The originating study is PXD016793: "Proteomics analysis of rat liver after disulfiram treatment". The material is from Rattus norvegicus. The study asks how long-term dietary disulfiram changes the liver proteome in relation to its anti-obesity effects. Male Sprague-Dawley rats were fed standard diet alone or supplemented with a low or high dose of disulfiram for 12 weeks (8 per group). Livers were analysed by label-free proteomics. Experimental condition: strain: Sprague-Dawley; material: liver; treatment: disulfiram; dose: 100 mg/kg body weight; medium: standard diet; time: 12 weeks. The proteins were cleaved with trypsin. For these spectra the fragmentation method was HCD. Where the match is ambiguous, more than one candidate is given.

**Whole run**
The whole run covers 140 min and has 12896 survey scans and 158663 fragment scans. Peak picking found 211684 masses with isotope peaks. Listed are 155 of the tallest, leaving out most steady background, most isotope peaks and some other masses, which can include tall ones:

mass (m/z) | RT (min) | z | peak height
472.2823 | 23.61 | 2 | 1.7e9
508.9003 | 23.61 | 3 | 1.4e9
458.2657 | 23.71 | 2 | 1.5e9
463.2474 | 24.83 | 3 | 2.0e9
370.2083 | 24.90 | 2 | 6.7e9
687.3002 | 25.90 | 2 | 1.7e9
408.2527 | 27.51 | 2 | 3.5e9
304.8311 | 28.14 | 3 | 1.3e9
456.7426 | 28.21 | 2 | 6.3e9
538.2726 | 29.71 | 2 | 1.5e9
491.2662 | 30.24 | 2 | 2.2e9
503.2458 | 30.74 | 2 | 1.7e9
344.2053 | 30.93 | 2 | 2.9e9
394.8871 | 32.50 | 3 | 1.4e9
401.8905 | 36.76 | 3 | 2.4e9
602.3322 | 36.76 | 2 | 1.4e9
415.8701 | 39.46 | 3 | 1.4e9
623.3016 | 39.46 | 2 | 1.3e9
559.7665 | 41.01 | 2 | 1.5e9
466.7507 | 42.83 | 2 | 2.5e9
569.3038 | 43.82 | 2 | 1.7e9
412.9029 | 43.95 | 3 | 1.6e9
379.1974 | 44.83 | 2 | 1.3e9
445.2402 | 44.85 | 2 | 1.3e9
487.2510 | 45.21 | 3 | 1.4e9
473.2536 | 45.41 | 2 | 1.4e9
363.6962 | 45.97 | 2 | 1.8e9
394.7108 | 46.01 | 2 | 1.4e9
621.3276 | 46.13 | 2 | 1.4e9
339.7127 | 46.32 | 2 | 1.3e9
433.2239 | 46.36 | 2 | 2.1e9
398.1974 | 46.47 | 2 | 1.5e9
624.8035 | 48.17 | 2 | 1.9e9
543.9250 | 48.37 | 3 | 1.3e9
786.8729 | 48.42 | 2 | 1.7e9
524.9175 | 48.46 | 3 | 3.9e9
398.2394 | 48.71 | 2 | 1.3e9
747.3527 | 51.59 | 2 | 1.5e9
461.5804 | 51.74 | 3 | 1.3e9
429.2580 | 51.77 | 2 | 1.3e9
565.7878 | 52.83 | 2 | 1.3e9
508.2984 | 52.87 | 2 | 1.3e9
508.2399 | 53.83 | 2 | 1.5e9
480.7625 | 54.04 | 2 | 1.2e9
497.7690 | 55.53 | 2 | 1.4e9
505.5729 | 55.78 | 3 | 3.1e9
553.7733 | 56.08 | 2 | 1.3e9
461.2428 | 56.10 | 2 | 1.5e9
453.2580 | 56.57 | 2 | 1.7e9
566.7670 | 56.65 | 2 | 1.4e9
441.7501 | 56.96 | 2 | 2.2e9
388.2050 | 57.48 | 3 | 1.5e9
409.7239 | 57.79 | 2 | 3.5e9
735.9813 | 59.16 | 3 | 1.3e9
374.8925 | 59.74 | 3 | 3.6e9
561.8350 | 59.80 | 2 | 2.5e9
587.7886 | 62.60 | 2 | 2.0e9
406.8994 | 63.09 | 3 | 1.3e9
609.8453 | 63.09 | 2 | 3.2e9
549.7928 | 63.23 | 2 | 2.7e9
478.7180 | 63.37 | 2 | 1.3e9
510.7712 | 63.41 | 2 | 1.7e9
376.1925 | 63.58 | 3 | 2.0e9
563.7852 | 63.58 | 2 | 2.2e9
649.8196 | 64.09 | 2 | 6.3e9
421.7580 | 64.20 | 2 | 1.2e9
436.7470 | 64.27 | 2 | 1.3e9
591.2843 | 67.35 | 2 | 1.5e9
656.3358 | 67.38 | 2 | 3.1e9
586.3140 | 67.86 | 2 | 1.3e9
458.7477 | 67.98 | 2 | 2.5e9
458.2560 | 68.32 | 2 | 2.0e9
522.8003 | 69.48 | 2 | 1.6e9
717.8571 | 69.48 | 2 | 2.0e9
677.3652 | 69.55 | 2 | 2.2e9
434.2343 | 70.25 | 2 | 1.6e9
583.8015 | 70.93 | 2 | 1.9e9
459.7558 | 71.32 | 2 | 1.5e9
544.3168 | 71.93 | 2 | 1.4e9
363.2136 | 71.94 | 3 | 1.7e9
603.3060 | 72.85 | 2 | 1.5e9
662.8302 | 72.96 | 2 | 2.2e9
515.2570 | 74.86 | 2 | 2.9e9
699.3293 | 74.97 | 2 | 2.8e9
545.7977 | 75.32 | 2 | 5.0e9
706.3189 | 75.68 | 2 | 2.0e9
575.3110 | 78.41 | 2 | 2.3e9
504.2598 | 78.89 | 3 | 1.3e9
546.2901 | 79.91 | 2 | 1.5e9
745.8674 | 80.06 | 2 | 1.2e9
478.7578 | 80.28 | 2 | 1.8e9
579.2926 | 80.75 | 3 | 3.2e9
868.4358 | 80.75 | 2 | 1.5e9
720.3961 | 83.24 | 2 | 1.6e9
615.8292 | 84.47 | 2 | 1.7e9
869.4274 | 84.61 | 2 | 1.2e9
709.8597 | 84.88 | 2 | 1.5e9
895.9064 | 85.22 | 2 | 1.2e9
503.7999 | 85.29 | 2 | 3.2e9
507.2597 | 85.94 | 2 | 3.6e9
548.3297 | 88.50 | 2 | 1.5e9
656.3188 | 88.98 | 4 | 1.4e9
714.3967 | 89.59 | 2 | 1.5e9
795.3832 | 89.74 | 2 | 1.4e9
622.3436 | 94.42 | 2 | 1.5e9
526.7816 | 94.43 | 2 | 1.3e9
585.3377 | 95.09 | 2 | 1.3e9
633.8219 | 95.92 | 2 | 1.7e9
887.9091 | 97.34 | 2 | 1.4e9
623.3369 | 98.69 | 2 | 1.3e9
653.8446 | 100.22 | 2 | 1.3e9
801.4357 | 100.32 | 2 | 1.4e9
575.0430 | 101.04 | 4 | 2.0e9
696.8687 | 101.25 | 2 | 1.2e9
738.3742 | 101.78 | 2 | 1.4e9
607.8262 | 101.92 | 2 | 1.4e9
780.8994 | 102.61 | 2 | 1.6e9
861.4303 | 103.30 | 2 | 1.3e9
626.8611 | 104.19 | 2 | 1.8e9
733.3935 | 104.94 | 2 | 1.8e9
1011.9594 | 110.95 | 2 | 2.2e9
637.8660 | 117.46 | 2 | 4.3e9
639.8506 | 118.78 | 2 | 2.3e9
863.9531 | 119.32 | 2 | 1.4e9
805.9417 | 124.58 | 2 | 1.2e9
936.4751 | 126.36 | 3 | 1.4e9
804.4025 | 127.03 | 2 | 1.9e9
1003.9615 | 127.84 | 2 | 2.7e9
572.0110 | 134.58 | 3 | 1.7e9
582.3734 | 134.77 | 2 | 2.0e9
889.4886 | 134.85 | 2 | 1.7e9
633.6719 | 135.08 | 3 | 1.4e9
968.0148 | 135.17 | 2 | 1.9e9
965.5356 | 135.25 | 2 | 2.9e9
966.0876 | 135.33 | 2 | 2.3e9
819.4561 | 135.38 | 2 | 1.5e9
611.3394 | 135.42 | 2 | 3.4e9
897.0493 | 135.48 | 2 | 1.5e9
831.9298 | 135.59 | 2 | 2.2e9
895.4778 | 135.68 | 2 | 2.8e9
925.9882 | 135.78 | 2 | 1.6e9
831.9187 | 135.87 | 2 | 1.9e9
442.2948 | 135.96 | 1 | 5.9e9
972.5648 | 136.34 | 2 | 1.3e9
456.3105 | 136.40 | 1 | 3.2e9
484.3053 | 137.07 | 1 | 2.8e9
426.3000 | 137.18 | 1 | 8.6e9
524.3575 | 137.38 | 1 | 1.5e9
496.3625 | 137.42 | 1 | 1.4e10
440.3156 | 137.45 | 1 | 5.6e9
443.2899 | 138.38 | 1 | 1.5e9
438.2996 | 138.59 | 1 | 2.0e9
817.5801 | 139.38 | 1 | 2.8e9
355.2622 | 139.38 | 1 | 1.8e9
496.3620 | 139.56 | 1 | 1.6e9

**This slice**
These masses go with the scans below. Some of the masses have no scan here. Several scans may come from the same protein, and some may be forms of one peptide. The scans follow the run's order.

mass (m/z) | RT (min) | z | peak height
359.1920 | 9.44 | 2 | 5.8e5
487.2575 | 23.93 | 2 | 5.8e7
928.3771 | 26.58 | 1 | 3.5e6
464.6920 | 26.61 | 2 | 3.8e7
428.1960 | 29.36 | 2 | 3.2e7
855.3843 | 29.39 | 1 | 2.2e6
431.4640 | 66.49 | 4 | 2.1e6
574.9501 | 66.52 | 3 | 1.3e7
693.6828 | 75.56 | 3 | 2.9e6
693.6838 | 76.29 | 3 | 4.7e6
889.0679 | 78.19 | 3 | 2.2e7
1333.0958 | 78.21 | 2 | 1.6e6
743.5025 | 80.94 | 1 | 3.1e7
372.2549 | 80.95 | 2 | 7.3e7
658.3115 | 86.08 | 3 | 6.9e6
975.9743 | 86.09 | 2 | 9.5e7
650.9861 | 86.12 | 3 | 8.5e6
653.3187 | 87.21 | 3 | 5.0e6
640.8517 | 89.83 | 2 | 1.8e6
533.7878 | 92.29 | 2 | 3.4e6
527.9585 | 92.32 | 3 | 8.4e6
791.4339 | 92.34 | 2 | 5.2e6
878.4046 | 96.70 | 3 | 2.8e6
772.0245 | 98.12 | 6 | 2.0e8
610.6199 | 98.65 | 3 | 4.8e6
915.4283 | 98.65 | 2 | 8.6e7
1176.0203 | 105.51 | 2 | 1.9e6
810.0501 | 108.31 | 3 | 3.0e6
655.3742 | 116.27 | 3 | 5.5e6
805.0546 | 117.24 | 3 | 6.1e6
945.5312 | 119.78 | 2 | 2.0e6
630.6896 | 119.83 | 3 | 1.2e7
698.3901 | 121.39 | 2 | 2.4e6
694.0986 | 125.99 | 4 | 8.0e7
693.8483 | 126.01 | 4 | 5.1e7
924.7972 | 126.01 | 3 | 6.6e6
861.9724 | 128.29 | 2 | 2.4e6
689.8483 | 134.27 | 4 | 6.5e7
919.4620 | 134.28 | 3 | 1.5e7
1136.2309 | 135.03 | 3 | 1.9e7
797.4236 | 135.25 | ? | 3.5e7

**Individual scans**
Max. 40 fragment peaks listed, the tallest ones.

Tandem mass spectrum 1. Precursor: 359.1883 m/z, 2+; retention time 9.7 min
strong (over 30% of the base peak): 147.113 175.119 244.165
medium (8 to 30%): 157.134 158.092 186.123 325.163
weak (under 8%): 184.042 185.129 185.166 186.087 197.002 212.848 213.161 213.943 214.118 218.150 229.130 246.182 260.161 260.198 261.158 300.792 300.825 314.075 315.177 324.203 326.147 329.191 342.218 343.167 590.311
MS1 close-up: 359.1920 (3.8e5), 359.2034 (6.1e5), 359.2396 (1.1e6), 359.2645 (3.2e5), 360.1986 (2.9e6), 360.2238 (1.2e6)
Assignments: nothing assigned
Peptide: unknown

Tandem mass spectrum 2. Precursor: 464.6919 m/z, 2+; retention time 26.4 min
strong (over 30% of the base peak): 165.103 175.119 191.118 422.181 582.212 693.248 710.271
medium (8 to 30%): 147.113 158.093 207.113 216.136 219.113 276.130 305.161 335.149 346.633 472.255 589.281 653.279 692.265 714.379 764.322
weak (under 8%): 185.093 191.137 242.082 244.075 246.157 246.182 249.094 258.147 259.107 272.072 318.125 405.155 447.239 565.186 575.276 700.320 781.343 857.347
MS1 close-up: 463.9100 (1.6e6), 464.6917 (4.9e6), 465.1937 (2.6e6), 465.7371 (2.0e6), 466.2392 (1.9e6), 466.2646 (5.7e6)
Assignments: y1 +R (175.119), y2 +C[Carbamidomethyl] (335.149), y3 +S (422.181), y4 +C[Carbamidomethyl] (582.212), y5 +Q (710.271), y6 +F (857.347), b2 +AF (219.113), y1-NH3 (158.093), y2-NH3 (318.125), y3-NH3 (405.155), y4-NH3 (565.186), y5-H2O (692.265), y5-NH3 (693.248), y5-H2O++ (346.633), a2 (191.118)
Peptide: AFQC[Carbamidomethyl]SC[Carbamidomethyl]R
ID confidence: secure
Protein: Phenazine biosynthesis-like domain-containing protein (Pbld, Q68G31)

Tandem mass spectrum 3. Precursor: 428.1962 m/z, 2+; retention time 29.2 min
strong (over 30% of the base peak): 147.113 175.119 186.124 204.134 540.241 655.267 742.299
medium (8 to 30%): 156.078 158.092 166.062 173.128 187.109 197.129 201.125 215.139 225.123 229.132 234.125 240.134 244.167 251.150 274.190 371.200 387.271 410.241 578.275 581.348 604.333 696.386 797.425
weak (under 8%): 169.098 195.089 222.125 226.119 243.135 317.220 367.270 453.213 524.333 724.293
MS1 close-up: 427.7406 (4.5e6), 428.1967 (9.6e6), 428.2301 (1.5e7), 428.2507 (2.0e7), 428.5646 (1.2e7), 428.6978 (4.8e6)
Assignments: y1 +R (175.119), y3 +YD (453.213), y4 +S (540.241), y5 +D (655.267), y6 +S (742.299), b2 +LS (201.125), y1-NH3 (158.092), y6-H2O (724.293), a2 (173.128)
Peptide: LSDSYDR
ID confidence: secure
Protein: Phenazine biosynthesis-like domain-containing protein (Pbld, Q68G31)

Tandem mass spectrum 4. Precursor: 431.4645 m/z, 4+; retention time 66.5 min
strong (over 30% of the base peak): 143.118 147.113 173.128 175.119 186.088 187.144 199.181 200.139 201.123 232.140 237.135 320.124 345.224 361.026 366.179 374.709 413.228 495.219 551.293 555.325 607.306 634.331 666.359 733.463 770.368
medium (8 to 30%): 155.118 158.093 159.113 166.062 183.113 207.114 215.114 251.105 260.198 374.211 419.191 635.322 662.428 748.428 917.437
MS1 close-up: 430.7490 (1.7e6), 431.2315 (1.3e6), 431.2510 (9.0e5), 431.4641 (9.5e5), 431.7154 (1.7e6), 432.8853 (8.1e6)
Assignments: y1 +R (175.119), y3 +TH (413.228), y3++ (207.114), y5 +GH (607.306), y6 +Y (770.368), y7 +F (917.437), b2 +YS (251.105), y1-NH3 (158.093), b3-H2O (320.124), b4-H2O (419.191)
Peptide: YSSVIAGQFYGHTHR
ID confidence: probable
Protein: Cyclic GMP-AMP phosphodiesterase SMPDL3A (Smpdl3a, Q641Z7)

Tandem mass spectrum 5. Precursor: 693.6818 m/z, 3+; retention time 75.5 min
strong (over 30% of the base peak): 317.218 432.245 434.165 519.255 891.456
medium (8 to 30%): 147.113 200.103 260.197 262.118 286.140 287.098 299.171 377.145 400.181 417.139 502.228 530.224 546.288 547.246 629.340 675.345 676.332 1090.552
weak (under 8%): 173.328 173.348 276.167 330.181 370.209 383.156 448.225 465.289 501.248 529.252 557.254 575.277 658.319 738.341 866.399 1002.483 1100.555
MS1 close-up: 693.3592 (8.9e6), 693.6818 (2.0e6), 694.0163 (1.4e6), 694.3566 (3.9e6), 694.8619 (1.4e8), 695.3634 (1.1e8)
Assignments: y2 +TR (276.167), y5 +SPD (575.277), y6 +Y (738.341), y7 +Q (866.399), b11 (1100.555)
Peptide: KAAIGDTTVQDIQYSPDTR
ID confidence: probable
Protein: Phenazine biosynthesis-like domain-containing protein (Pbld, Q68G31)

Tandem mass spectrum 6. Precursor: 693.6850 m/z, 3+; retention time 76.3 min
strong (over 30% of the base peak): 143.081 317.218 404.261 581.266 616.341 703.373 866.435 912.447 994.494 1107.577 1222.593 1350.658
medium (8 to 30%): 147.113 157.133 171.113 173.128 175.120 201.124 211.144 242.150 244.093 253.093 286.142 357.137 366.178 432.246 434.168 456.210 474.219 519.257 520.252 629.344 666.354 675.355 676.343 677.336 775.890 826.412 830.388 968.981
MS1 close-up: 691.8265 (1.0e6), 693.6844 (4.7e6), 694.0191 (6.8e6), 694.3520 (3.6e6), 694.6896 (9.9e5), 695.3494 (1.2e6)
Assignments: y1 +K (147.113), y3 +TR (404.261), y5 +PD (616.341), y6 +S (703.373), y7 +Y (866.435), y8 +Q (994.494), y9 +I (1107.577), y10 +D (1222.593), y11 +Q (1350.658), y13++ +TV (775.890), y14++ +T (826.412), y16++ +GD (912.447), y17++ +I (968.981), b2 +AA (143.081), internal-IG (171.113), internal-TV-CO (173.128), internal-TV (201.124), internal-IQ (242.150), internal-QD (244.093), internal-IGD (286.142)
Peptide: AAIGDTTVQDIQYSPDTRK
ID confidence: secure
Protein: Phenazine biosynthesis-like domain-containing protein (Pbld, Q68G31)

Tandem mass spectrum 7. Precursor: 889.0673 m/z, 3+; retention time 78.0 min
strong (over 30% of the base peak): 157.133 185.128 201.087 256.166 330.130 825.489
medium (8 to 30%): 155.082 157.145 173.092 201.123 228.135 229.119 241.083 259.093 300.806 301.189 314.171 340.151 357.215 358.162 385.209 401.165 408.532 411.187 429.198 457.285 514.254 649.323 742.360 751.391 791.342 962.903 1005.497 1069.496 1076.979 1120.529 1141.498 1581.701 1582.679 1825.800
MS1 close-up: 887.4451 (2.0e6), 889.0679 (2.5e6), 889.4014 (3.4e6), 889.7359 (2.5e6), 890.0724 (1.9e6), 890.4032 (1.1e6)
Assignments: y3 +PGK (301.189), y4 +R (457.285), y6 +FM[Oxidation] (751.391), y9 +GNM[Oxidation] (1069.496), y14 (1581.701), y14++ (791.342), b2 +AL (185.128), b3 +A (256.166), b4 +E (385.209), b5 +E (514.254), b7 +VE (742.360), y9-CH4SO (1005.497), y10-CH4SO (1120.529), a2 (157.133), a4 (357.215), internal-GP (155.082), internal-AE-CO (173.092), internal-AE (201.087), internal-EV-CO (201.123), internal-VQ (228.135), internal-EV (229.119), internal-EE-H2O (241.083), internal-EE (259.093), internal-LAE (314.171), internal-AEE (330.130), internal-EEV-H2O (340.151), internal-EEV (358.162), internal-AEEV (429.198)
Peptide: ALAEEVEVQDGPNEDGNM[Oxidation]FM[Oxidation]RPGK
ID confidence: probable
Protein: Cytochrome c-1 (Cyc1, D3ZFQ8)

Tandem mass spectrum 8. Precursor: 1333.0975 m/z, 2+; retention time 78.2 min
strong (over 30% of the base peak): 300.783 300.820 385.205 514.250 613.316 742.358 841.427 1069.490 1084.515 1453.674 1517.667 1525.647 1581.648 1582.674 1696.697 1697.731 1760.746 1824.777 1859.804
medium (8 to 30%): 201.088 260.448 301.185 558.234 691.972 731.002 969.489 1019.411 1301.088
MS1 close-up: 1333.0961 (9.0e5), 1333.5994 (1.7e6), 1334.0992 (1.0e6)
Same neutral mass as scan 7, at another charge and at about the same time. Shared peaks include that scan's b4, b5, b7, y3 and y9.
Assignments: y3 +PGK (301.185), y9 (1069.490), y14 (1581.648), y15 +D (1696.697), y16 +Q (1824.777), b4 (385.205), b5 +E (514.250), b6 +V (613.316), b7 +E (742.358), b8 +V (841.427), b9 +Q (969.489), b10 +D (1084.515), y14-CH4SO (1517.667), prec-CH4SO++ (1301.088), internal-AE (201.088)
Peptide: ALAEEVEVQDGPNEDGNM[Oxidation]FM[Oxidation]RPGK
ID confidence: probable
Protein: Cytochrome c-1 (Cyc1, D3ZFQ8)

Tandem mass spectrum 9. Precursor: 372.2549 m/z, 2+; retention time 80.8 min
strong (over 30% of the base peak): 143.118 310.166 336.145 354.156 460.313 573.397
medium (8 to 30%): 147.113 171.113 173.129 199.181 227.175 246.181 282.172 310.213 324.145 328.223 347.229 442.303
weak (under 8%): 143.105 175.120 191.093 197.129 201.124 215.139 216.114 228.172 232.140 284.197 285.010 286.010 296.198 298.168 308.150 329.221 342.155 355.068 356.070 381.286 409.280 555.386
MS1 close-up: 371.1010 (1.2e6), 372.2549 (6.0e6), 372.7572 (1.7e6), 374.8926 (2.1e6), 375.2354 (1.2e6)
Assignments: y1 +K (147.113), y2 +V (246.181), y3 +T (347.229), y4 +L (460.313), y5 +I (573.397), b2 +GL (171.113), b3 +I (284.197), y2-H2O (228.172), y3-H2O (329.221), y4-H2O (442.303), y5-H2O (555.386), a2 (143.118), internal-TV-CO (173.129), internal-LT-H2O (197.129), internal-LI-CO (199.181), internal-TV (201.124), internal-LT (215.139), internal-LI (227.175), internal-ILT-H2O (310.213), internal-ILT (328.223)
Peptide: GLILTVK
ID confidence: probable
Protein: Phenazine biosynthesis-like domain-containing protein (Pbld, Q68G31)

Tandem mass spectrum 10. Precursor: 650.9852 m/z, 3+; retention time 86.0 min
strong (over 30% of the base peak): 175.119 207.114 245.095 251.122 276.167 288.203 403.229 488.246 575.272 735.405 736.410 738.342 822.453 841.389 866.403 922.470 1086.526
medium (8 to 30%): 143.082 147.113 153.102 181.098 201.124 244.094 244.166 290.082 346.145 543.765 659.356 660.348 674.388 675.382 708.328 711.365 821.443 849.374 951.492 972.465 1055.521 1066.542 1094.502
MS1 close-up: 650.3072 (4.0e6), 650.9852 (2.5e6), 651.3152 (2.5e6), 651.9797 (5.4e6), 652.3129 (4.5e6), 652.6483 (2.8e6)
Compared with scan 5, this peptide measures about 128.09 Da lighter. Shared peaks include scan 5's y2, y6 and y7. Shifted by that mass: that scan's b11 to 972.465 (b10 here).
Assignments: y1 +R (175.119), y2 +T (276.167), y4 +PD (488.246), y6 +YS (738.342), y7 +Q (866.403), y9 +DI (1094.502), b2 +AA (143.082), b10 (972.465), y7-NH3 (849.374), b8-H2O (711.365)
Peptide: AAIGDTTVQDIQYSPDTR
ID confidence: secure
Protein: Phenazine biosynthesis-like domain-containing protein (Pbld, Q68G31)

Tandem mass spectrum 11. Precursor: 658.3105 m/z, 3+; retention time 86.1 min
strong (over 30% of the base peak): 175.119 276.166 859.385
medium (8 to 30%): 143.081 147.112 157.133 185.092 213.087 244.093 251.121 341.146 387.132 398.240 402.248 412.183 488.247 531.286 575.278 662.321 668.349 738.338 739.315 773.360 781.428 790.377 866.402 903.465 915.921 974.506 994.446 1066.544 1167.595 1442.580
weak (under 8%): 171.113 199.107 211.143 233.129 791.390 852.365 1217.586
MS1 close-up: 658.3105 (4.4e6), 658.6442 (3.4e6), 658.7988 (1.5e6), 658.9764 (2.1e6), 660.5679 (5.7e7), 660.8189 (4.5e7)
Against scan 10, this peptide measures about 21.98 Da heavier. Recurring here: that scan's b2, y1, y2, y4, y6 and y7. Moved by the same mass: that scan's b10 to 994.446.
Assignments: y1 +R (175.119), y2 +T (276.166), y4 +PD (488.247), y5 +S (575.278), y6 +Y (738.338), y7 +Q (866.402), y13++ (773.360), y15++ +GD (859.385), y16++ +I (915.921), b2 +AA (143.081), b10 (994.446), b12-H2O (1217.586), internal-IG (171.113), internal-SP (185.092), internal-PD (213.087)
Peptide: AAIGDTTVQDIQYSPDTR + a sodium ion in place of a proton (+21.982 Da) (site open)
ID confidence: probable
Protein: Phenazine biosynthesis-like domain-containing protein (Pbld, Q68G31)

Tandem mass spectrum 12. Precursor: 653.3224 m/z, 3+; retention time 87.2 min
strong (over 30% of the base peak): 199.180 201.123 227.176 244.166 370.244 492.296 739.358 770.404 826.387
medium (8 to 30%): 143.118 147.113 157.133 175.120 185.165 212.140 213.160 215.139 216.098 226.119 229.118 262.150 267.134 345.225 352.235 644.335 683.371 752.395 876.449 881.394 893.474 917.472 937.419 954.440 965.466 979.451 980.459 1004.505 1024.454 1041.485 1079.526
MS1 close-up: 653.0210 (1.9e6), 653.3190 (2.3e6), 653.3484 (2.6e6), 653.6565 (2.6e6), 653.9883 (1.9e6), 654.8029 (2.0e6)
Assignments: y1 +R (175.120), y3 +GL (345.225), y4 +F (492.296), y6 +SC[Carbamidomethyl] (739.358), y7 +S (826.387), y8 +Q (954.440), y9 +S (1041.485), b3 +KLQ (370.244), b6 +PTD (683.371), b7 +S (770.404), b8 +F (917.472), b9 +S (1004.505), y8-NH3 (937.419), y9-NH3 (1024.454), b3-H2O (352.235), b7-H2O (752.395), internal-SQ (216.098), internal-QP (226.119)
Peptide: KLQPTDSFSQSSC[Carbamidomethyl]FGLR
ID confidence: secure
Protein: Phenazine biosynthesis-like domain-containing protein (Pbld, Q68G31)

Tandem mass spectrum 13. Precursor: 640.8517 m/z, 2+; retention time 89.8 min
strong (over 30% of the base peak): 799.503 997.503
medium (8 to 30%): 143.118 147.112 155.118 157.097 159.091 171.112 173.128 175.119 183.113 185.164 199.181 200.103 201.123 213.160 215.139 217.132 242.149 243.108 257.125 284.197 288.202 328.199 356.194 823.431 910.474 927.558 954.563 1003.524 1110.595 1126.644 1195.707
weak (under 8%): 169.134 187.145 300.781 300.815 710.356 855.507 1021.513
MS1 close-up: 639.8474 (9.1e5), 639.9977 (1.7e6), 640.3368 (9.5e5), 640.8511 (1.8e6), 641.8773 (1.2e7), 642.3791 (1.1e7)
Assignments: y1 +R (175.119), y2 +I (288.202), y6 (710.356), y7 +L (823.431), y8 +S (910.474), y9 +S (997.503), y10 +L (1110.595), b2 +GL (171.112), b3 +L (284.197), a2 (143.118)
Peptide: GLLSSLD[Dehydrated]HTSIR
ID confidence: uncertain
Could also be: GLLSSLDHT[Dehydrated]SIR (outside chance); GLLSSLDHTS[Dehydrated]IR (outside chance)
The peaks do not settle the modification site.
Protein: Cytochrome c-1 (Cyc1, D3ZFQ8)

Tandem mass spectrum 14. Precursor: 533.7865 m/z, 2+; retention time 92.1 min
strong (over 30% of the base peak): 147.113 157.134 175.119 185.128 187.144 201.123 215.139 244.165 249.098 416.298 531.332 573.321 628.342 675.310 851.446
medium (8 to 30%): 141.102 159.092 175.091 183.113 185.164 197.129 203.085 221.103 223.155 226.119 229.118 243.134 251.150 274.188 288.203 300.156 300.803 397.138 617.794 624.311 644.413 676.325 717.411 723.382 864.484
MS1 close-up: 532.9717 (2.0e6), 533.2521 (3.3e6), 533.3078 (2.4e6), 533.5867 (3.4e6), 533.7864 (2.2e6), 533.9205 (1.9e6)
Assignments: y1 +K (147.113), y7 (717.411), y8 +F (864.484), b2 +MA (203.085), a2 (175.091)
Peptide: MAFGATLEVK
ID confidence: probable
Protein: Protein transport protein SEC23 (Sec23b, A0A8I5ZKS5)

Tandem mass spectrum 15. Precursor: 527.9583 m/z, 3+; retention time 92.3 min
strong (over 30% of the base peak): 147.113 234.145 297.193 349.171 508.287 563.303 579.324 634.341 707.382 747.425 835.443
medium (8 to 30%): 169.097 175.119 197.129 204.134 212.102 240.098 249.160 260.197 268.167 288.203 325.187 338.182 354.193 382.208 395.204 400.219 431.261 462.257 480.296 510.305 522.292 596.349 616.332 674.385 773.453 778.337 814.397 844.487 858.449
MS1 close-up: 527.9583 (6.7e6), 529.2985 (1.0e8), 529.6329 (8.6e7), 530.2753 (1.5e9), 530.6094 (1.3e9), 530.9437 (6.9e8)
Assignments: y1 +K (147.113), y2 +S (234.145), y3 +D (349.171), y4 +I (462.257), y5 +T (563.303), y6 +A (634.341), y7 +L (747.425), b3 +SLH (338.182), b4 +G (395.204), b5 +L (508.287), b6 +A (579.324), b7 +Q (707.382), b7++ (354.193), b8 +Q (835.443), y6-H2O (616.332), y8-NH3 (858.449), a5 (480.296)
Peptide: SLHGLAQQLATIDSK
ID confidence: secure
Protein: Cyclic GMP-AMP phosphodiesterase SMPDL3A (Smpdl3a, Q641Z7)

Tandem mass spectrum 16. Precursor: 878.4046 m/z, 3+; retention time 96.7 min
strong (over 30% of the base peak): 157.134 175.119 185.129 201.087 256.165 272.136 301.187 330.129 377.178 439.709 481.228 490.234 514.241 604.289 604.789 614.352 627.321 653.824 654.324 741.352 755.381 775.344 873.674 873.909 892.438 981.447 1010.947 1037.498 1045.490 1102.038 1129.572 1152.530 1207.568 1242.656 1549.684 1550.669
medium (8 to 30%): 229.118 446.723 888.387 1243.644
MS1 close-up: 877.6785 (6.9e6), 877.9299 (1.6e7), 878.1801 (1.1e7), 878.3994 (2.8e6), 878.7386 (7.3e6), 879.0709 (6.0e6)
Compared with scan 7, this peptide measures about 31.99 Da lighter. Recurring here: that scan's b2, b3 and y3. Shifted by that mass, divided by the ion's charge: scan 7's y9 to 1037.498, y14 to 1549.684, y14++ to 775.344.
Assignments: y3 +PGK (301.187), y9 (1037.498), y10 +D (1152.530), y14 (1549.684), y14++ (775.344), y18++ (1010.947), b2 +AL (185.129), b3 +A (256.165), y16-NH3++ (888.387), a2 (157.134), internal-AEE (330.129)
Peptide: ALAEEVEVQDGPNEDGNMFMRPGK
ID confidence: probable
Protein: Cytochrome c-1 (Cyc1, D3ZFQ8)
Probable second peptide in the scan: RDPSVGEHTVEVLKDYGFSQEEIHQLHSDR (4+, m/z 877.68): y1 (175.119), b2 (272.136), y3 (377.178), y5 (627.321), b7 (741.352), y6 (755.381), y7 (892.438), b11 (1207.568)

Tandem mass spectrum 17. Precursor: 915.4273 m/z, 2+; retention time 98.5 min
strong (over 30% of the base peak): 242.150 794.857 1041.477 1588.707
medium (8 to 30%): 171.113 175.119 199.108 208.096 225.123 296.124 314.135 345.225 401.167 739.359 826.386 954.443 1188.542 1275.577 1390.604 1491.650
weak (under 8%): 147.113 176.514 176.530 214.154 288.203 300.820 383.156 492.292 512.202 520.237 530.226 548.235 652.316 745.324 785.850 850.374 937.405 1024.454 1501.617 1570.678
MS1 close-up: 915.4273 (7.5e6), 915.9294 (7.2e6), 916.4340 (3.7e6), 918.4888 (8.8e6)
Compared with scan 12, the neutral mass is about 128.11 Da lighter. Recurring here: that scan's y1, y3, y4, y6, y7, y8 and y9.
Assignments: y1 +R (175.119), y2 +L (288.203), y3 +G (345.225), y4 +F (492.292), y5 +C[Carbamidomethyl] (652.316), y6 +S (739.359), y7 +S (826.386), y8 +Q (954.443), y9 +S (1041.477), y10 +F (1188.542), y11 +S (1275.577), y12 +D (1390.604), y13 +T (1491.650), y14 +P (1588.707), y14++ (794.857), b2 +LQ (242.150), y9-NH3 (1024.454), y14-H2O++ (785.850), y15-NH3++ (850.374), b2-NH3 (225.123), a2 (214.154), internal-GL (171.113), internal-PT (199.108), internal-PTD-H2O (296.124), internal-PTD (314.135), internal-PTDS (401.167), internal-PTDSF (548.235)
Peptide: LQPTDSFSQSSC[Carbamidomethyl]FGLR
ID confidence: secure
Protein: Phenazine biosynthesis-like domain-containing protein (Pbld, Q68G31)

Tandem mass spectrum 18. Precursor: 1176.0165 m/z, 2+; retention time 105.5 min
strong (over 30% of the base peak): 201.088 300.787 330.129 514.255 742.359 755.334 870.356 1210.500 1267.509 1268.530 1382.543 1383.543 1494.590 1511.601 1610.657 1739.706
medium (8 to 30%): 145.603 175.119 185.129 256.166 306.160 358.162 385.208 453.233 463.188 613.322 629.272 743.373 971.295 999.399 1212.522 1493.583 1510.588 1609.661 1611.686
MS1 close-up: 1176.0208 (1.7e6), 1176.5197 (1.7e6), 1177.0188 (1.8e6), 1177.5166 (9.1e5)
Relative to scan 16, this peptide measures about 282.17 Da lighter. Recurring here: that scan's b2 and b3. Moved by the same mass: that scan's y9 to 755.334 (y6 here), y10 to 870.356 (y7 here), y14 to 1267.509 (y11 here).
Assignments: y1 +R (175.119), y2 +M (306.160), y3 +F (453.233), y6 +GNM (755.334), y7 +D (870.356), y8 +E (999.399), y10 +PN (1210.500), y11 +G (1267.509), y12 +D (1382.543), y13 +Q (1510.588), y14 +V (1609.661), b2 +AL (185.129), b3 +A (256.166), b4 +E (385.208), b5 +E (514.255), b6 +V (613.322), b7 +E (742.359), y13-NH3 (1493.583), internal-AE (201.088), internal-AEE (330.129), internal-EEV (358.162), y12 13C (1383.543), y13-NH3 13C (1494.590)
Peptide: ALAEEVEVQDGPNEDGNMFMR
ID confidence: secure
Protein: Cytochrome c-1 (Cyc1, D3ZFQ8)

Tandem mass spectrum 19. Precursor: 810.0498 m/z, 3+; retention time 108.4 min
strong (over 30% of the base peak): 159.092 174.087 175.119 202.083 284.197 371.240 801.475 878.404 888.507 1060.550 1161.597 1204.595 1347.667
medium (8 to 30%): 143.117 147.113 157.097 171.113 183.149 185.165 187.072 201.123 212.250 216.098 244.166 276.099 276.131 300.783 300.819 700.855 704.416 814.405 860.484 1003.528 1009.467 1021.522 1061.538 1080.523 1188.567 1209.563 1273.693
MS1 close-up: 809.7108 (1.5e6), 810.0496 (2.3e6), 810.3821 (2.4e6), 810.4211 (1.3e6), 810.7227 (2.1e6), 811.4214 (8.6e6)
Assignments: y1 +R (175.119), y3 +PV (371.240), y6 +PHV (704.416), y7 +P (801.475), y8 +S (888.507), y9 +D (1003.528), y10 +G (1060.550), y11 +T (1161.597), y12 +W (1347.667), b2 +NS (202.083), a2 (174.087), imm. W (159.092)
Peptide: NSGQEASFM[Oxidation]IWTGDSPPHVPVR
ID confidence: probable
Protein: Cyclic GMP-AMP phosphodiesterase SMPDL3A (Smpdl3a, Q641Z7)

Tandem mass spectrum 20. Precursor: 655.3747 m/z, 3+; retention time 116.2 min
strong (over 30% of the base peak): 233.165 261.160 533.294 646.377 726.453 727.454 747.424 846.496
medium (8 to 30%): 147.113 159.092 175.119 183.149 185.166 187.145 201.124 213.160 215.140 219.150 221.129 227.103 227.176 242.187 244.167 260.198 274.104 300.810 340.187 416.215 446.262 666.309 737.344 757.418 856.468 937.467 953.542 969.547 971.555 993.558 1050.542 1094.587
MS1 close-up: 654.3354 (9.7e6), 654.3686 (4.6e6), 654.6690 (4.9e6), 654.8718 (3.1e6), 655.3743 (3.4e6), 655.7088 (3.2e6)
Assignments: y1 +K (147.113), y2 +L (260.198), y4 +GE (446.262), y5 +S (533.294), y6 +L (646.377), y7 +T (747.424), y8 +V (846.496), y9 +F (993.558), b2 +IK (242.187), b7 (757.418), b9 +LT (971.555), b4-H2O++ (219.150), b9-H2O (953.542), internal-TL-CO (187.145), internal-VT (201.124), internal-TL (215.140), internal-SGE (274.104)
Peptide: IKNVNSTLTFVTLSGELK
ID confidence: secure
Protein: Phenazine biosynthesis-like domain-containing protein (Pbld, Q68G31)
Probable second peptide in the scan: FILSIAYSPDGK (2+, m/z 655.85): b2 (261.160), y4 (416.215), y6 (666.309), y7 (737.344), y9 (937.467), y10 (1050.542)

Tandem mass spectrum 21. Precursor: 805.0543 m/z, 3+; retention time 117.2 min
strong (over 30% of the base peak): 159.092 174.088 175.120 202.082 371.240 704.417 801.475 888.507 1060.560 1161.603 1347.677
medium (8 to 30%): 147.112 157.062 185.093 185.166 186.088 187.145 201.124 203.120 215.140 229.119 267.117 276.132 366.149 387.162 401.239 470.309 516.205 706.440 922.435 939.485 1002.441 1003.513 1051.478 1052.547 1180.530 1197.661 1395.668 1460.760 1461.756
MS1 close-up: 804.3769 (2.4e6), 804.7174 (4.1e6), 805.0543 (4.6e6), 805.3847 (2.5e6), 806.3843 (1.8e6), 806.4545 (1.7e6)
Assignments: y1 +R (175.120), y3 +PV (371.240), y4 +V (470.309), y6 +PH (704.417), y7 +P (801.475), y7++ (401.239), y8 +S (888.507), y10 +GD (1060.560), y11 +T (1161.603), y12 +W (1347.677), y13 +I (1460.760), b2 +NS (202.082), b4 +GQ (387.162), b5 +E (516.205), a2 (174.088), internal-SP (185.093), internal-GQ (186.088), internal-SFM (366.149), imm. W (159.092), y13 13C (1461.756)
Peptide: NSGQEASFMIWTGDSPPHVPVR selected as M+1
ID confidence: secure
Protein: Cyclic GMP-AMP phosphodiesterase SMPDL3A (Smpdl3a, Q641Z7)

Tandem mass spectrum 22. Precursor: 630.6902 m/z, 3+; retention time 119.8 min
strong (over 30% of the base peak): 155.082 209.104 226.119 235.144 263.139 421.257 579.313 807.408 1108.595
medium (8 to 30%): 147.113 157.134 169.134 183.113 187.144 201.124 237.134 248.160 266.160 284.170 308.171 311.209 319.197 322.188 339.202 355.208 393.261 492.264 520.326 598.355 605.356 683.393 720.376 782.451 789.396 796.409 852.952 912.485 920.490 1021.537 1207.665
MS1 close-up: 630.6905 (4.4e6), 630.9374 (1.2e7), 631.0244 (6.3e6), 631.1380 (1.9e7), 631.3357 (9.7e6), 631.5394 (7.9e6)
Assignments: y1 +K (147.113), y2 +T (248.160), y3 +A (319.197), y5 +PY (579.313), y8 +GYL (912.485), y10 +PV (1108.595), y11 +V (1207.665), b2 +VY (263.139), b6 (683.393), b7 +V (782.451), a2 (235.144), internal-AH (209.104), internal-HV (237.134), internal-AHV (308.171), internal-IAH (322.188), internal-VIAH (421.257)
Peptide: VYVIAHVPVGYLPYATK
ID confidence: secure
Protein: Cyclic GMP-AMP phosphodiesterase SMPDL3A (Smpdl3a, Q641Z7)

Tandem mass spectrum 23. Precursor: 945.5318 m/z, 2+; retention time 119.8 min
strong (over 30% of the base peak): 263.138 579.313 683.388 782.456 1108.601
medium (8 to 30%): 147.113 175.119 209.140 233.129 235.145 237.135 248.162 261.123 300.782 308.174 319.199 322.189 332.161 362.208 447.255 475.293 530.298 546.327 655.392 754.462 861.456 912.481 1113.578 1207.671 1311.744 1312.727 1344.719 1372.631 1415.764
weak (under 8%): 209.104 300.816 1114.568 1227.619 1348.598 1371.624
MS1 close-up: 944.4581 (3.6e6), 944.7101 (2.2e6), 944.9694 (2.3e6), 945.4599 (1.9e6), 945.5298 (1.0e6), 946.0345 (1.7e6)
Same neutral mass as scan 22, in a different charge state and at about the same time. The peaks in common include that scan's b7, y1, y2, y3, y5, y8, y10 and y11.
Assignments: y1 +K (147.113), y2 +T (248.162), y3 +A (319.199), y5 +PY (579.313), y8 +GYL (912.481), y10 +PV (1108.601), y11 +V (1207.671), y12 +H (1344.719), y13 +A (1415.764), b2 +VY (263.138), b3 +V (362.208), b4 +I (475.293), b5 +A (546.327), b6 +H (683.388), b7 +V (782.456), b12 (1311.744), a2 (235.145), a6 (655.392), a7 (754.462), internal-AH (209.104), internal-HV-CO (209.140), internal-PY-CO (233.129), internal-HV (237.135), internal-PY (261.123), internal-IAH (322.189), internal-PYA (332.161), internal-PVGYL (530.298)
Peptide: VYVIAHVPVGYLPYATK
ID confidence: secure
Protein: Cyclic GMP-AMP phosphodiesterase SMPDL3A (Smpdl3a, Q641Z7)

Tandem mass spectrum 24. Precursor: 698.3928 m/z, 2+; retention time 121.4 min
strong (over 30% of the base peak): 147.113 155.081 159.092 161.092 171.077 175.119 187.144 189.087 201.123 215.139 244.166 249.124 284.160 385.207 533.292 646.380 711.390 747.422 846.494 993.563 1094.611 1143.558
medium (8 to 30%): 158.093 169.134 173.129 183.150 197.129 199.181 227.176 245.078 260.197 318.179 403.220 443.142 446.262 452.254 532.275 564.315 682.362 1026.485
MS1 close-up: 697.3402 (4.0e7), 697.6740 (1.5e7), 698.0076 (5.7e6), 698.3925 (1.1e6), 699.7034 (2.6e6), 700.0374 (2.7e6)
Compared with scan 20, the neutral mass is about 568.33 Da lighter. Shared peaks include scan 20's y1, y2, y4, y5, y6, y7, y8 and y9. Shifted by that mass: that scan's b7 to 189.087 (b2 here), b9 to 403.220 (b4 here).
Assignments: y1 +K (147.113), y2 +L (260.197), y4 +GE (446.262), y5 +S (533.292), y6 +L (646.380), y7 +T (747.422), y8 +V (846.494), y9 +F (993.563), y10 +T (1094.611), b2 +ST (189.087), b4 +LT (403.220), b2-H2O (171.077), b3-H2O (284.160), b4-H2O (385.207), b5-H2O (532.275), a2 (161.092), internal-VT-CO (173.129), internal-TL-CO (187.144), internal-TL-H2O (197.129), internal-VT (201.123), internal-TL (215.139), internal-TF (249.124)
Peptide: STLTFVTLSGELK
ID confidence: secure
Protein: Phenazine biosynthesis-like domain-containing protein (Pbld, Q68G31)

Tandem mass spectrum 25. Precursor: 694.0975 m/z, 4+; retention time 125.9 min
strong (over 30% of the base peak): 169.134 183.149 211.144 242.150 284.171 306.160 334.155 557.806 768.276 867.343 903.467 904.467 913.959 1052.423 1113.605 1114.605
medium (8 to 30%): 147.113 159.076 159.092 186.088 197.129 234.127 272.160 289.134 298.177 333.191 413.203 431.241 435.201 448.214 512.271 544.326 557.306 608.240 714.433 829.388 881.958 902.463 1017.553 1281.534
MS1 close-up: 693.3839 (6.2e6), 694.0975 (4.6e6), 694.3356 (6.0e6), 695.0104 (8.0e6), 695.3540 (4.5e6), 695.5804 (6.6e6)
Assignments: y1 +K (147.113), y2 +H (284.171), y3 +F (431.241), y4 +L (544.326), y6 +AV (714.433), y17++ (913.959), b2 +WF (334.155), b3 +T (435.201), y17-CH4SO++ (881.958), b7-H2O (829.388), a2 (306.160), internal-AAV (242.150), internal-TPV (298.177), internal-PVSE (413.203), internal-PVSEV (512.271), imm. W (159.092)
Peptide: WFTPVSEVPLC[Carbamidomethyl]GHATM[Oxidation]ASAAVLFHK selected as M+1
ID confidence: probable
Protein: Phenazine biosynthesis-like domain-containing protein (Pbld, Q68G31)

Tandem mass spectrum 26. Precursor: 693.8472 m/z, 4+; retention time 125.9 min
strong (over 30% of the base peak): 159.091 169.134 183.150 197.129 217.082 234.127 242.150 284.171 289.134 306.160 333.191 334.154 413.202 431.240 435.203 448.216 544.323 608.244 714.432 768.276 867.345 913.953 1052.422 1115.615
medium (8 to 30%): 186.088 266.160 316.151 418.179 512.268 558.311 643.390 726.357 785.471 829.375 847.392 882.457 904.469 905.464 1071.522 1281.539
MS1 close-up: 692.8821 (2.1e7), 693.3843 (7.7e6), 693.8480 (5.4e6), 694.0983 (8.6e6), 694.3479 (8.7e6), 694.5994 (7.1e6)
Assignments: y2 +HK (284.171), y3 +F (431.240), y4 +L (544.323), y5 +V (643.390), y6 +A (714.432), y7 +A (785.471), y17++ (913.953), y20++ +SEV (1071.522), b2 +WF (334.154), b3 +T (435.203), b7 (847.392), y2-H2O (266.160), b7-H2O (829.375), a2 (306.160), internal-AAV (242.150), internal-VSE (316.151), internal-PVSE (413.202), internal-PVSEV (512.268), imm. W (159.091)
Peptide: WFTPVSEVPLC[Carbamidomethyl]GHATM[Oxidation]ASAAVLFHK
ID confidence: probable
Protein: Phenazine biosynthesis-like domain-containing protein (Pbld, Q68G31)

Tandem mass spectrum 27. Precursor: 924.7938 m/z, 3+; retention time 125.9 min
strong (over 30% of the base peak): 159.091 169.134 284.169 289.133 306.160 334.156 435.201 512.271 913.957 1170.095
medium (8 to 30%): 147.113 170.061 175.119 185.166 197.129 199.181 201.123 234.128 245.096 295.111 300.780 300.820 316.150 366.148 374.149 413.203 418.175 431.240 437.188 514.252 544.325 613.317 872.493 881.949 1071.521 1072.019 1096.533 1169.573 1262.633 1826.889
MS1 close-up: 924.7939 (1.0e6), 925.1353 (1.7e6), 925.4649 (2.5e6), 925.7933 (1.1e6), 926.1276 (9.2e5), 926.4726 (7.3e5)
The same neutral mass as scan 26, at another charge and at about the same time. Recurring here: scan 26's b2, b3, y2, y3, y4, y17++ and y20++.
Assignments: y1 +K (147.113), y2 +H (284.169), y3 +F (431.240), y4 +L (544.325), y8 (872.493), y12 (1262.633), y17 (1826.889), y17++ (913.957), y20++ +SEV (1071.521), y22++ +PV (1169.573), b2 +WF (334.156), b3 +T (435.201), y17-CH4SO++ (881.949), b2-H2O (316.150), b4-H2O (514.252), b5-H2O (613.317), a2 (306.160), internal-PV-CO (169.134), internal-PV (197.129), internal-PVSE (413.203), internal-PVSEV (512.271), imm. W (159.091), y20++ 13C (1072.019)
Peptide: WFTPVSEVPLC[Carbamidomethyl]GHATM[Oxidation]ASAAVLFHK
ID confidence: probable
Protein: Phenazine biosynthesis-like domain-containing protein (Pbld, Q68G31)

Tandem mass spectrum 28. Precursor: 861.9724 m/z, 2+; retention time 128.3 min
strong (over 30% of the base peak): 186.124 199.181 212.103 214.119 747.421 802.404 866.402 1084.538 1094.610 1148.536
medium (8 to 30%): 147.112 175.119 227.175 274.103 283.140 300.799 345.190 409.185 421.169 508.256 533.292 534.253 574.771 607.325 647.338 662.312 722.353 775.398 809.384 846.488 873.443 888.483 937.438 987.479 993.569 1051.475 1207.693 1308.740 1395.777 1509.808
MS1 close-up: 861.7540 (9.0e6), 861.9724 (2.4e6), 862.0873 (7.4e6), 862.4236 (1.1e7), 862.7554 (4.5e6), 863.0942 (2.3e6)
Against scan 20, this peptide measures about 241.17 Da lighter. Shared peaks include that scan's y1, y5, y7, y8 and y9.
Assignments: y1 +K (147.112), y5 (533.292), y7 +TL (747.421), y8 +V (846.488), y9 +F (993.569), y10 +T (1094.610), y11 +L (1207.693), y12 +T (1308.740), y13 +S (1395.777), y14 +N (1509.808), b2 +NV (214.119), a2 (186.124), internal-SGE (274.103)
Peptide: NVNSTLTFVTLSGELK
ID confidence: probable
Protein: Phenazine biosynthesis-like domain-containing protein (Pbld, Q68G31)

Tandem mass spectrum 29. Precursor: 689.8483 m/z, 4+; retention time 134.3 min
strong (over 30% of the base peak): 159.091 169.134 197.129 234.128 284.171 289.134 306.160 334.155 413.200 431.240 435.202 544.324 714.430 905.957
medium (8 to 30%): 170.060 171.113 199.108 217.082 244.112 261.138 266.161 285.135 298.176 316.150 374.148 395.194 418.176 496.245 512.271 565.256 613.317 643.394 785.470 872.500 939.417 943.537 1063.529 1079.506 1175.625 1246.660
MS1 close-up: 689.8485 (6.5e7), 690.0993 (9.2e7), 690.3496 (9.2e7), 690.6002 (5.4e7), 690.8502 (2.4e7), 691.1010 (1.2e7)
Against scan 27, the neutral mass is about 16.00 Da lighter. Shared peaks include that scan's b2, b3, y2, y3, y4 and y8. Moved by the same mass, divided by the ion's charge: that scan's y12 to 1246.660, y17++ to 905.957, y20++ to 1063.529.
Assignments: y2 +HK (284.171), y3 +F (431.240), y4 +L (544.324), y5 +V (643.394), y6 +A (714.430), y7 +A (785.470), y8 +S (872.500), y9 +A (943.537), y11 +TM (1175.625), y12 +A (1246.660), y17++ (905.957), y20++ +SEV (1063.529), b2 +WF (334.155), b3 +T (435.202), y2-H2O (266.161), b5-H2O (613.317), a2 (306.160), internal-PV-CO (169.134), internal-AV (171.113), internal-PV (197.129), internal-TP (199.108), internal-SE (217.082), internal-FH (285.135), internal-TPV (298.176), internal-VSE (316.150), internal-PVSE (413.200), internal-PVSEV (512.271), internal-PLC[Carbamidomethyl]GH (565.256), imm. W (159.091)
Peptide: WFTPVSEVPLC[Carbamidomethyl]GHATMASAAVLFHK
ID confidence: secure
Protein: Phenazine biosynthesis-like domain-containing protein (Pbld, Q68G31)

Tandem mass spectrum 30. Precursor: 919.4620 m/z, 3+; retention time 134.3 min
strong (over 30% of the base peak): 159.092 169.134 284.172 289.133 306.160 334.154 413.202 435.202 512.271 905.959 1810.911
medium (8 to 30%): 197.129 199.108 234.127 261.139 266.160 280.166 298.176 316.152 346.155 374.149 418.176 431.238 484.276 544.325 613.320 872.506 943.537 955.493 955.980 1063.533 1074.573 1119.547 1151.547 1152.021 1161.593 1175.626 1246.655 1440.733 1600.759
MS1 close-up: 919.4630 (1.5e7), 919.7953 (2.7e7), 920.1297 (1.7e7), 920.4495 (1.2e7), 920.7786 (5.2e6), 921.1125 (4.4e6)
Same neutral mass as scan 29, at another charge and at about the same time. Shared peaks include that scan's y3, y4, y8, y9, y11, y12, y17++ and y20++.
Assignments: y2 +HK (284.172), y3 +F (431.238), y4 +L (544.325), y8 (872.506), y9 +A (943.537), y10 +M (1074.573), y11 +T (1175.626), y12 +A (1246.655), y14 +GH (1440.733), y15 +C[Carbamidomethyl] (1600.759), y17 +PL (1810.911), y17++ (905.959), y18++ +V (955.493), y20++ +SE (1063.533), y22++ +PV (1161.593), b2 +WF (334.154), b3 +T (435.202), y2-H2O (266.160), b5-H2O (613.320), a2 (306.160), internal-PV-CO (169.134), internal-PV (197.129), internal-TP (199.108), internal-TPV-H2O (280.166), internal-TPV (298.176), internal-VSE (316.152), internal-PVSE (413.202), internal-PVSEV (512.271), imm. W (159.092)
Peptide: WFTPVSEVPLC[Carbamidomethyl]GHATMASAAVLFHK
ID confidence: secure
Protein: Phenazine biosynthesis-like domain-containing protein (Pbld, Q68G31)

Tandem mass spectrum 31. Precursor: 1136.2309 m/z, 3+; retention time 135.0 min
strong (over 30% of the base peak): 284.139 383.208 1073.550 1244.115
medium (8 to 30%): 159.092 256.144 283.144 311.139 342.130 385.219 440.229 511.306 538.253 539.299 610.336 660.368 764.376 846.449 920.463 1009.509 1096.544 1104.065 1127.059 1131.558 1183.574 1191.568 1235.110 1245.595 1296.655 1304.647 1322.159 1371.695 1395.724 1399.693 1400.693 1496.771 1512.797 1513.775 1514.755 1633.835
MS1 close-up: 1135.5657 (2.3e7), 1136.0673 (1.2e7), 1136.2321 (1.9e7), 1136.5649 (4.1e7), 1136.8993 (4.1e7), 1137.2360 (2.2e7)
Assignments: y6 (660.368), y7 +W (846.449), y8 +Y (1009.509), y9 +S (1096.544), y10 +S (1183.574), y11 +L (1296.655), y12 +V (1395.724), y13 +T (1496.771), y14 +H (1633.835), y20++ (1073.550), y23++ +PED (1244.115), y25++ +GV (1322.159), y26++ +V (1371.695), b2 +YF (311.139), b6 (764.376), b8 +GV (920.463), y23-H2O++ (1235.110), a2 (283.144), internal-PW-CO (256.144), internal-PW (284.139), internal-PED (342.130), internal-PWV (383.208), internal-PWVG (440.229), internal-PEDPV (538.253), internal-PWVGV (539.299), imm. W (159.092)
Peptide: YFAPWVGVPEDPVTGSAHTVLSSYWSQQLGK
ID confidence: probable
Protein: Phenazine biosynthesis-like domain-containing protein (Pbld, Q68G31)

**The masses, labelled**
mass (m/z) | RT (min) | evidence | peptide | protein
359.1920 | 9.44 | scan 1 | no label | -
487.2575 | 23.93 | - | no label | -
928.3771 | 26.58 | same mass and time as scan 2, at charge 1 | AFQC[Carbamidomethyl]SC[Carbamidomethyl]R | Pbld
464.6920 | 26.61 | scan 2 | AFQC[Carbamidomethyl]SC[Carbamidomethyl]R | Pbld
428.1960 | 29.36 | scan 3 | LSDSYDR | Pbld
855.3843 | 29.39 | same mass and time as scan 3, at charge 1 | LSDSYDR | Pbld
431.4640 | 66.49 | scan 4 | YSSVIAGQFYGHTHR | Smpdl3a
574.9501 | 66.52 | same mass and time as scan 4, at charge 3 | YSSVIAGQFYGHTHR | Smpdl3a
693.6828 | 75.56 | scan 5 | KAAIGDTTVQDIQYSPDTR | Pbld
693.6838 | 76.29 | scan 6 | AAIGDTTVQDIQYSPDTRK | Pbld
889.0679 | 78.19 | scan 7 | ALAEEVEVQDGPNEDGNM[Oxidation]FM[Oxidation]RPGK | Cyc1
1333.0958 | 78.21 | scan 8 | ALAEEVEVQDGPNEDGNM[Oxidation]FM[Oxidation]RPGK | Cyc1
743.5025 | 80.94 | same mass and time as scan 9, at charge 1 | GLILTVK | Pbld
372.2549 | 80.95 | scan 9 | GLILTVK | Pbld
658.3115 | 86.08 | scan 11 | AAIGDTTVQDIQYSPDTR + a sodium ion in place of a proton (+21.982 Da) (site open) | Pbld
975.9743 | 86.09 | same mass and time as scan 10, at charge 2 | AAIGDTTVQDIQYSPDTR | Pbld
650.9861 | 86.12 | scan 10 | AAIGDTTVQDIQYSPDTR | Pbld
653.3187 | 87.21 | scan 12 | KLQPTDSFSQSSC[Carbamidomethyl]FGLR | Pbld
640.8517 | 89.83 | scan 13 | GLLSSLD[Dehydrated]HTSIR (site uncertain) | Cyc1
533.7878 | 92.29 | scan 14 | MAFGATLEVK | Sec23b
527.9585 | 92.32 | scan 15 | SLHGLAQQLATIDSK | Smpdl3a
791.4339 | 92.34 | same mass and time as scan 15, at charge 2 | SLHGLAQQLATIDSK | Smpdl3a
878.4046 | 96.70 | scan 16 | ALAEEVEVQDGPNEDGNMFMRPGK | Cyc1
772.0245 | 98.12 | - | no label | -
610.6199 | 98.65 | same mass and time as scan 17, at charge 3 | LQPTDSFSQSSC[Carbamidomethyl]FGLR | Pbld
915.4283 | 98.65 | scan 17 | LQPTDSFSQSSC[Carbamidomethyl]FGLR | Pbld
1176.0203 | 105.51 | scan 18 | ALAEEVEVQDGPNEDGNMFMR | Cyc1
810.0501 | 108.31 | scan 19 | NSGQEASFM[Oxidation]IWTGDSPPHVPVR | Smpdl3a
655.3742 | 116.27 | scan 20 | IKNVNSTLTFVTLSGELK | Pbld
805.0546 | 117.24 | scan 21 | NSGQEASFMIWTGDSPPHVPVR selected as M+1 | Smpdl3a
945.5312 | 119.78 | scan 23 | VYVIAHVPVGYLPYATK | Smpdl3a
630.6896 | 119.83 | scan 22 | VYVIAHVPVGYLPYATK | Smpdl3a
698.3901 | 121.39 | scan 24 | STLTFVTLSGELK | Pbld
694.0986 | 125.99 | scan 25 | WFTPVSEVPLC[Carbamidomethyl]GHATM[Oxidation]ASAAVLFHK selected as M+1 | Pbld
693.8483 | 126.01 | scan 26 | WFTPVSEVPLC[Carbamidomethyl]GHATM[Oxidation]ASAAVLFHK | Pbld
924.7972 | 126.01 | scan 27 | WFTPVSEVPLC[Carbamidomethyl]GHATM[Oxidation]ASAAVLFHK | Pbld
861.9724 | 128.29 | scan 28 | NVNSTLTFVTLSGELK | Pbld
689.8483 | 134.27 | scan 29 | WFTPVSEVPLC[Carbamidomethyl]GHATMASAAVLFHK | Pbld
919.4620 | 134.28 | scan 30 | WFTPVSEVPLC[Carbamidomethyl]GHATMASAAVLFHK | Pbld
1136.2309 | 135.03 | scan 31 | YFAPWVGVPEDPVTGSAHTVLSSYWSQQLGK | Pbld
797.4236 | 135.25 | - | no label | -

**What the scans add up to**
- Scans 2, 3, 5, 6, 9, 10, 11, 12, 17, 20, 24, 25, 26, 27, 28, 29, 30 and 31: 13 peptides of Phenazine biosynthesis-like domain-containing protein (Pbld, Q68G31). These scans cover residues 52-111, 141-160, 165-171, 195-201, 217-247 and 252-258 of its 288 residues.
- Scans 4, 15, 19, 21, 22 and 23: 4 peptides of Cyclic GMP-AMP phosphodiesterase SMPDL3A (Smpdl3a, Q641Z7). These scans cover residues 94-115, 244-260, 279-293 and 384-398 of its 445 residues.
- Scans 7, 8, 13, 16 and 18: 3 peptides of Cytochrome c-1 (Cyc1, D3ZFQ8). These scans cover residues 101-112 and 148-171 of its 326 residues.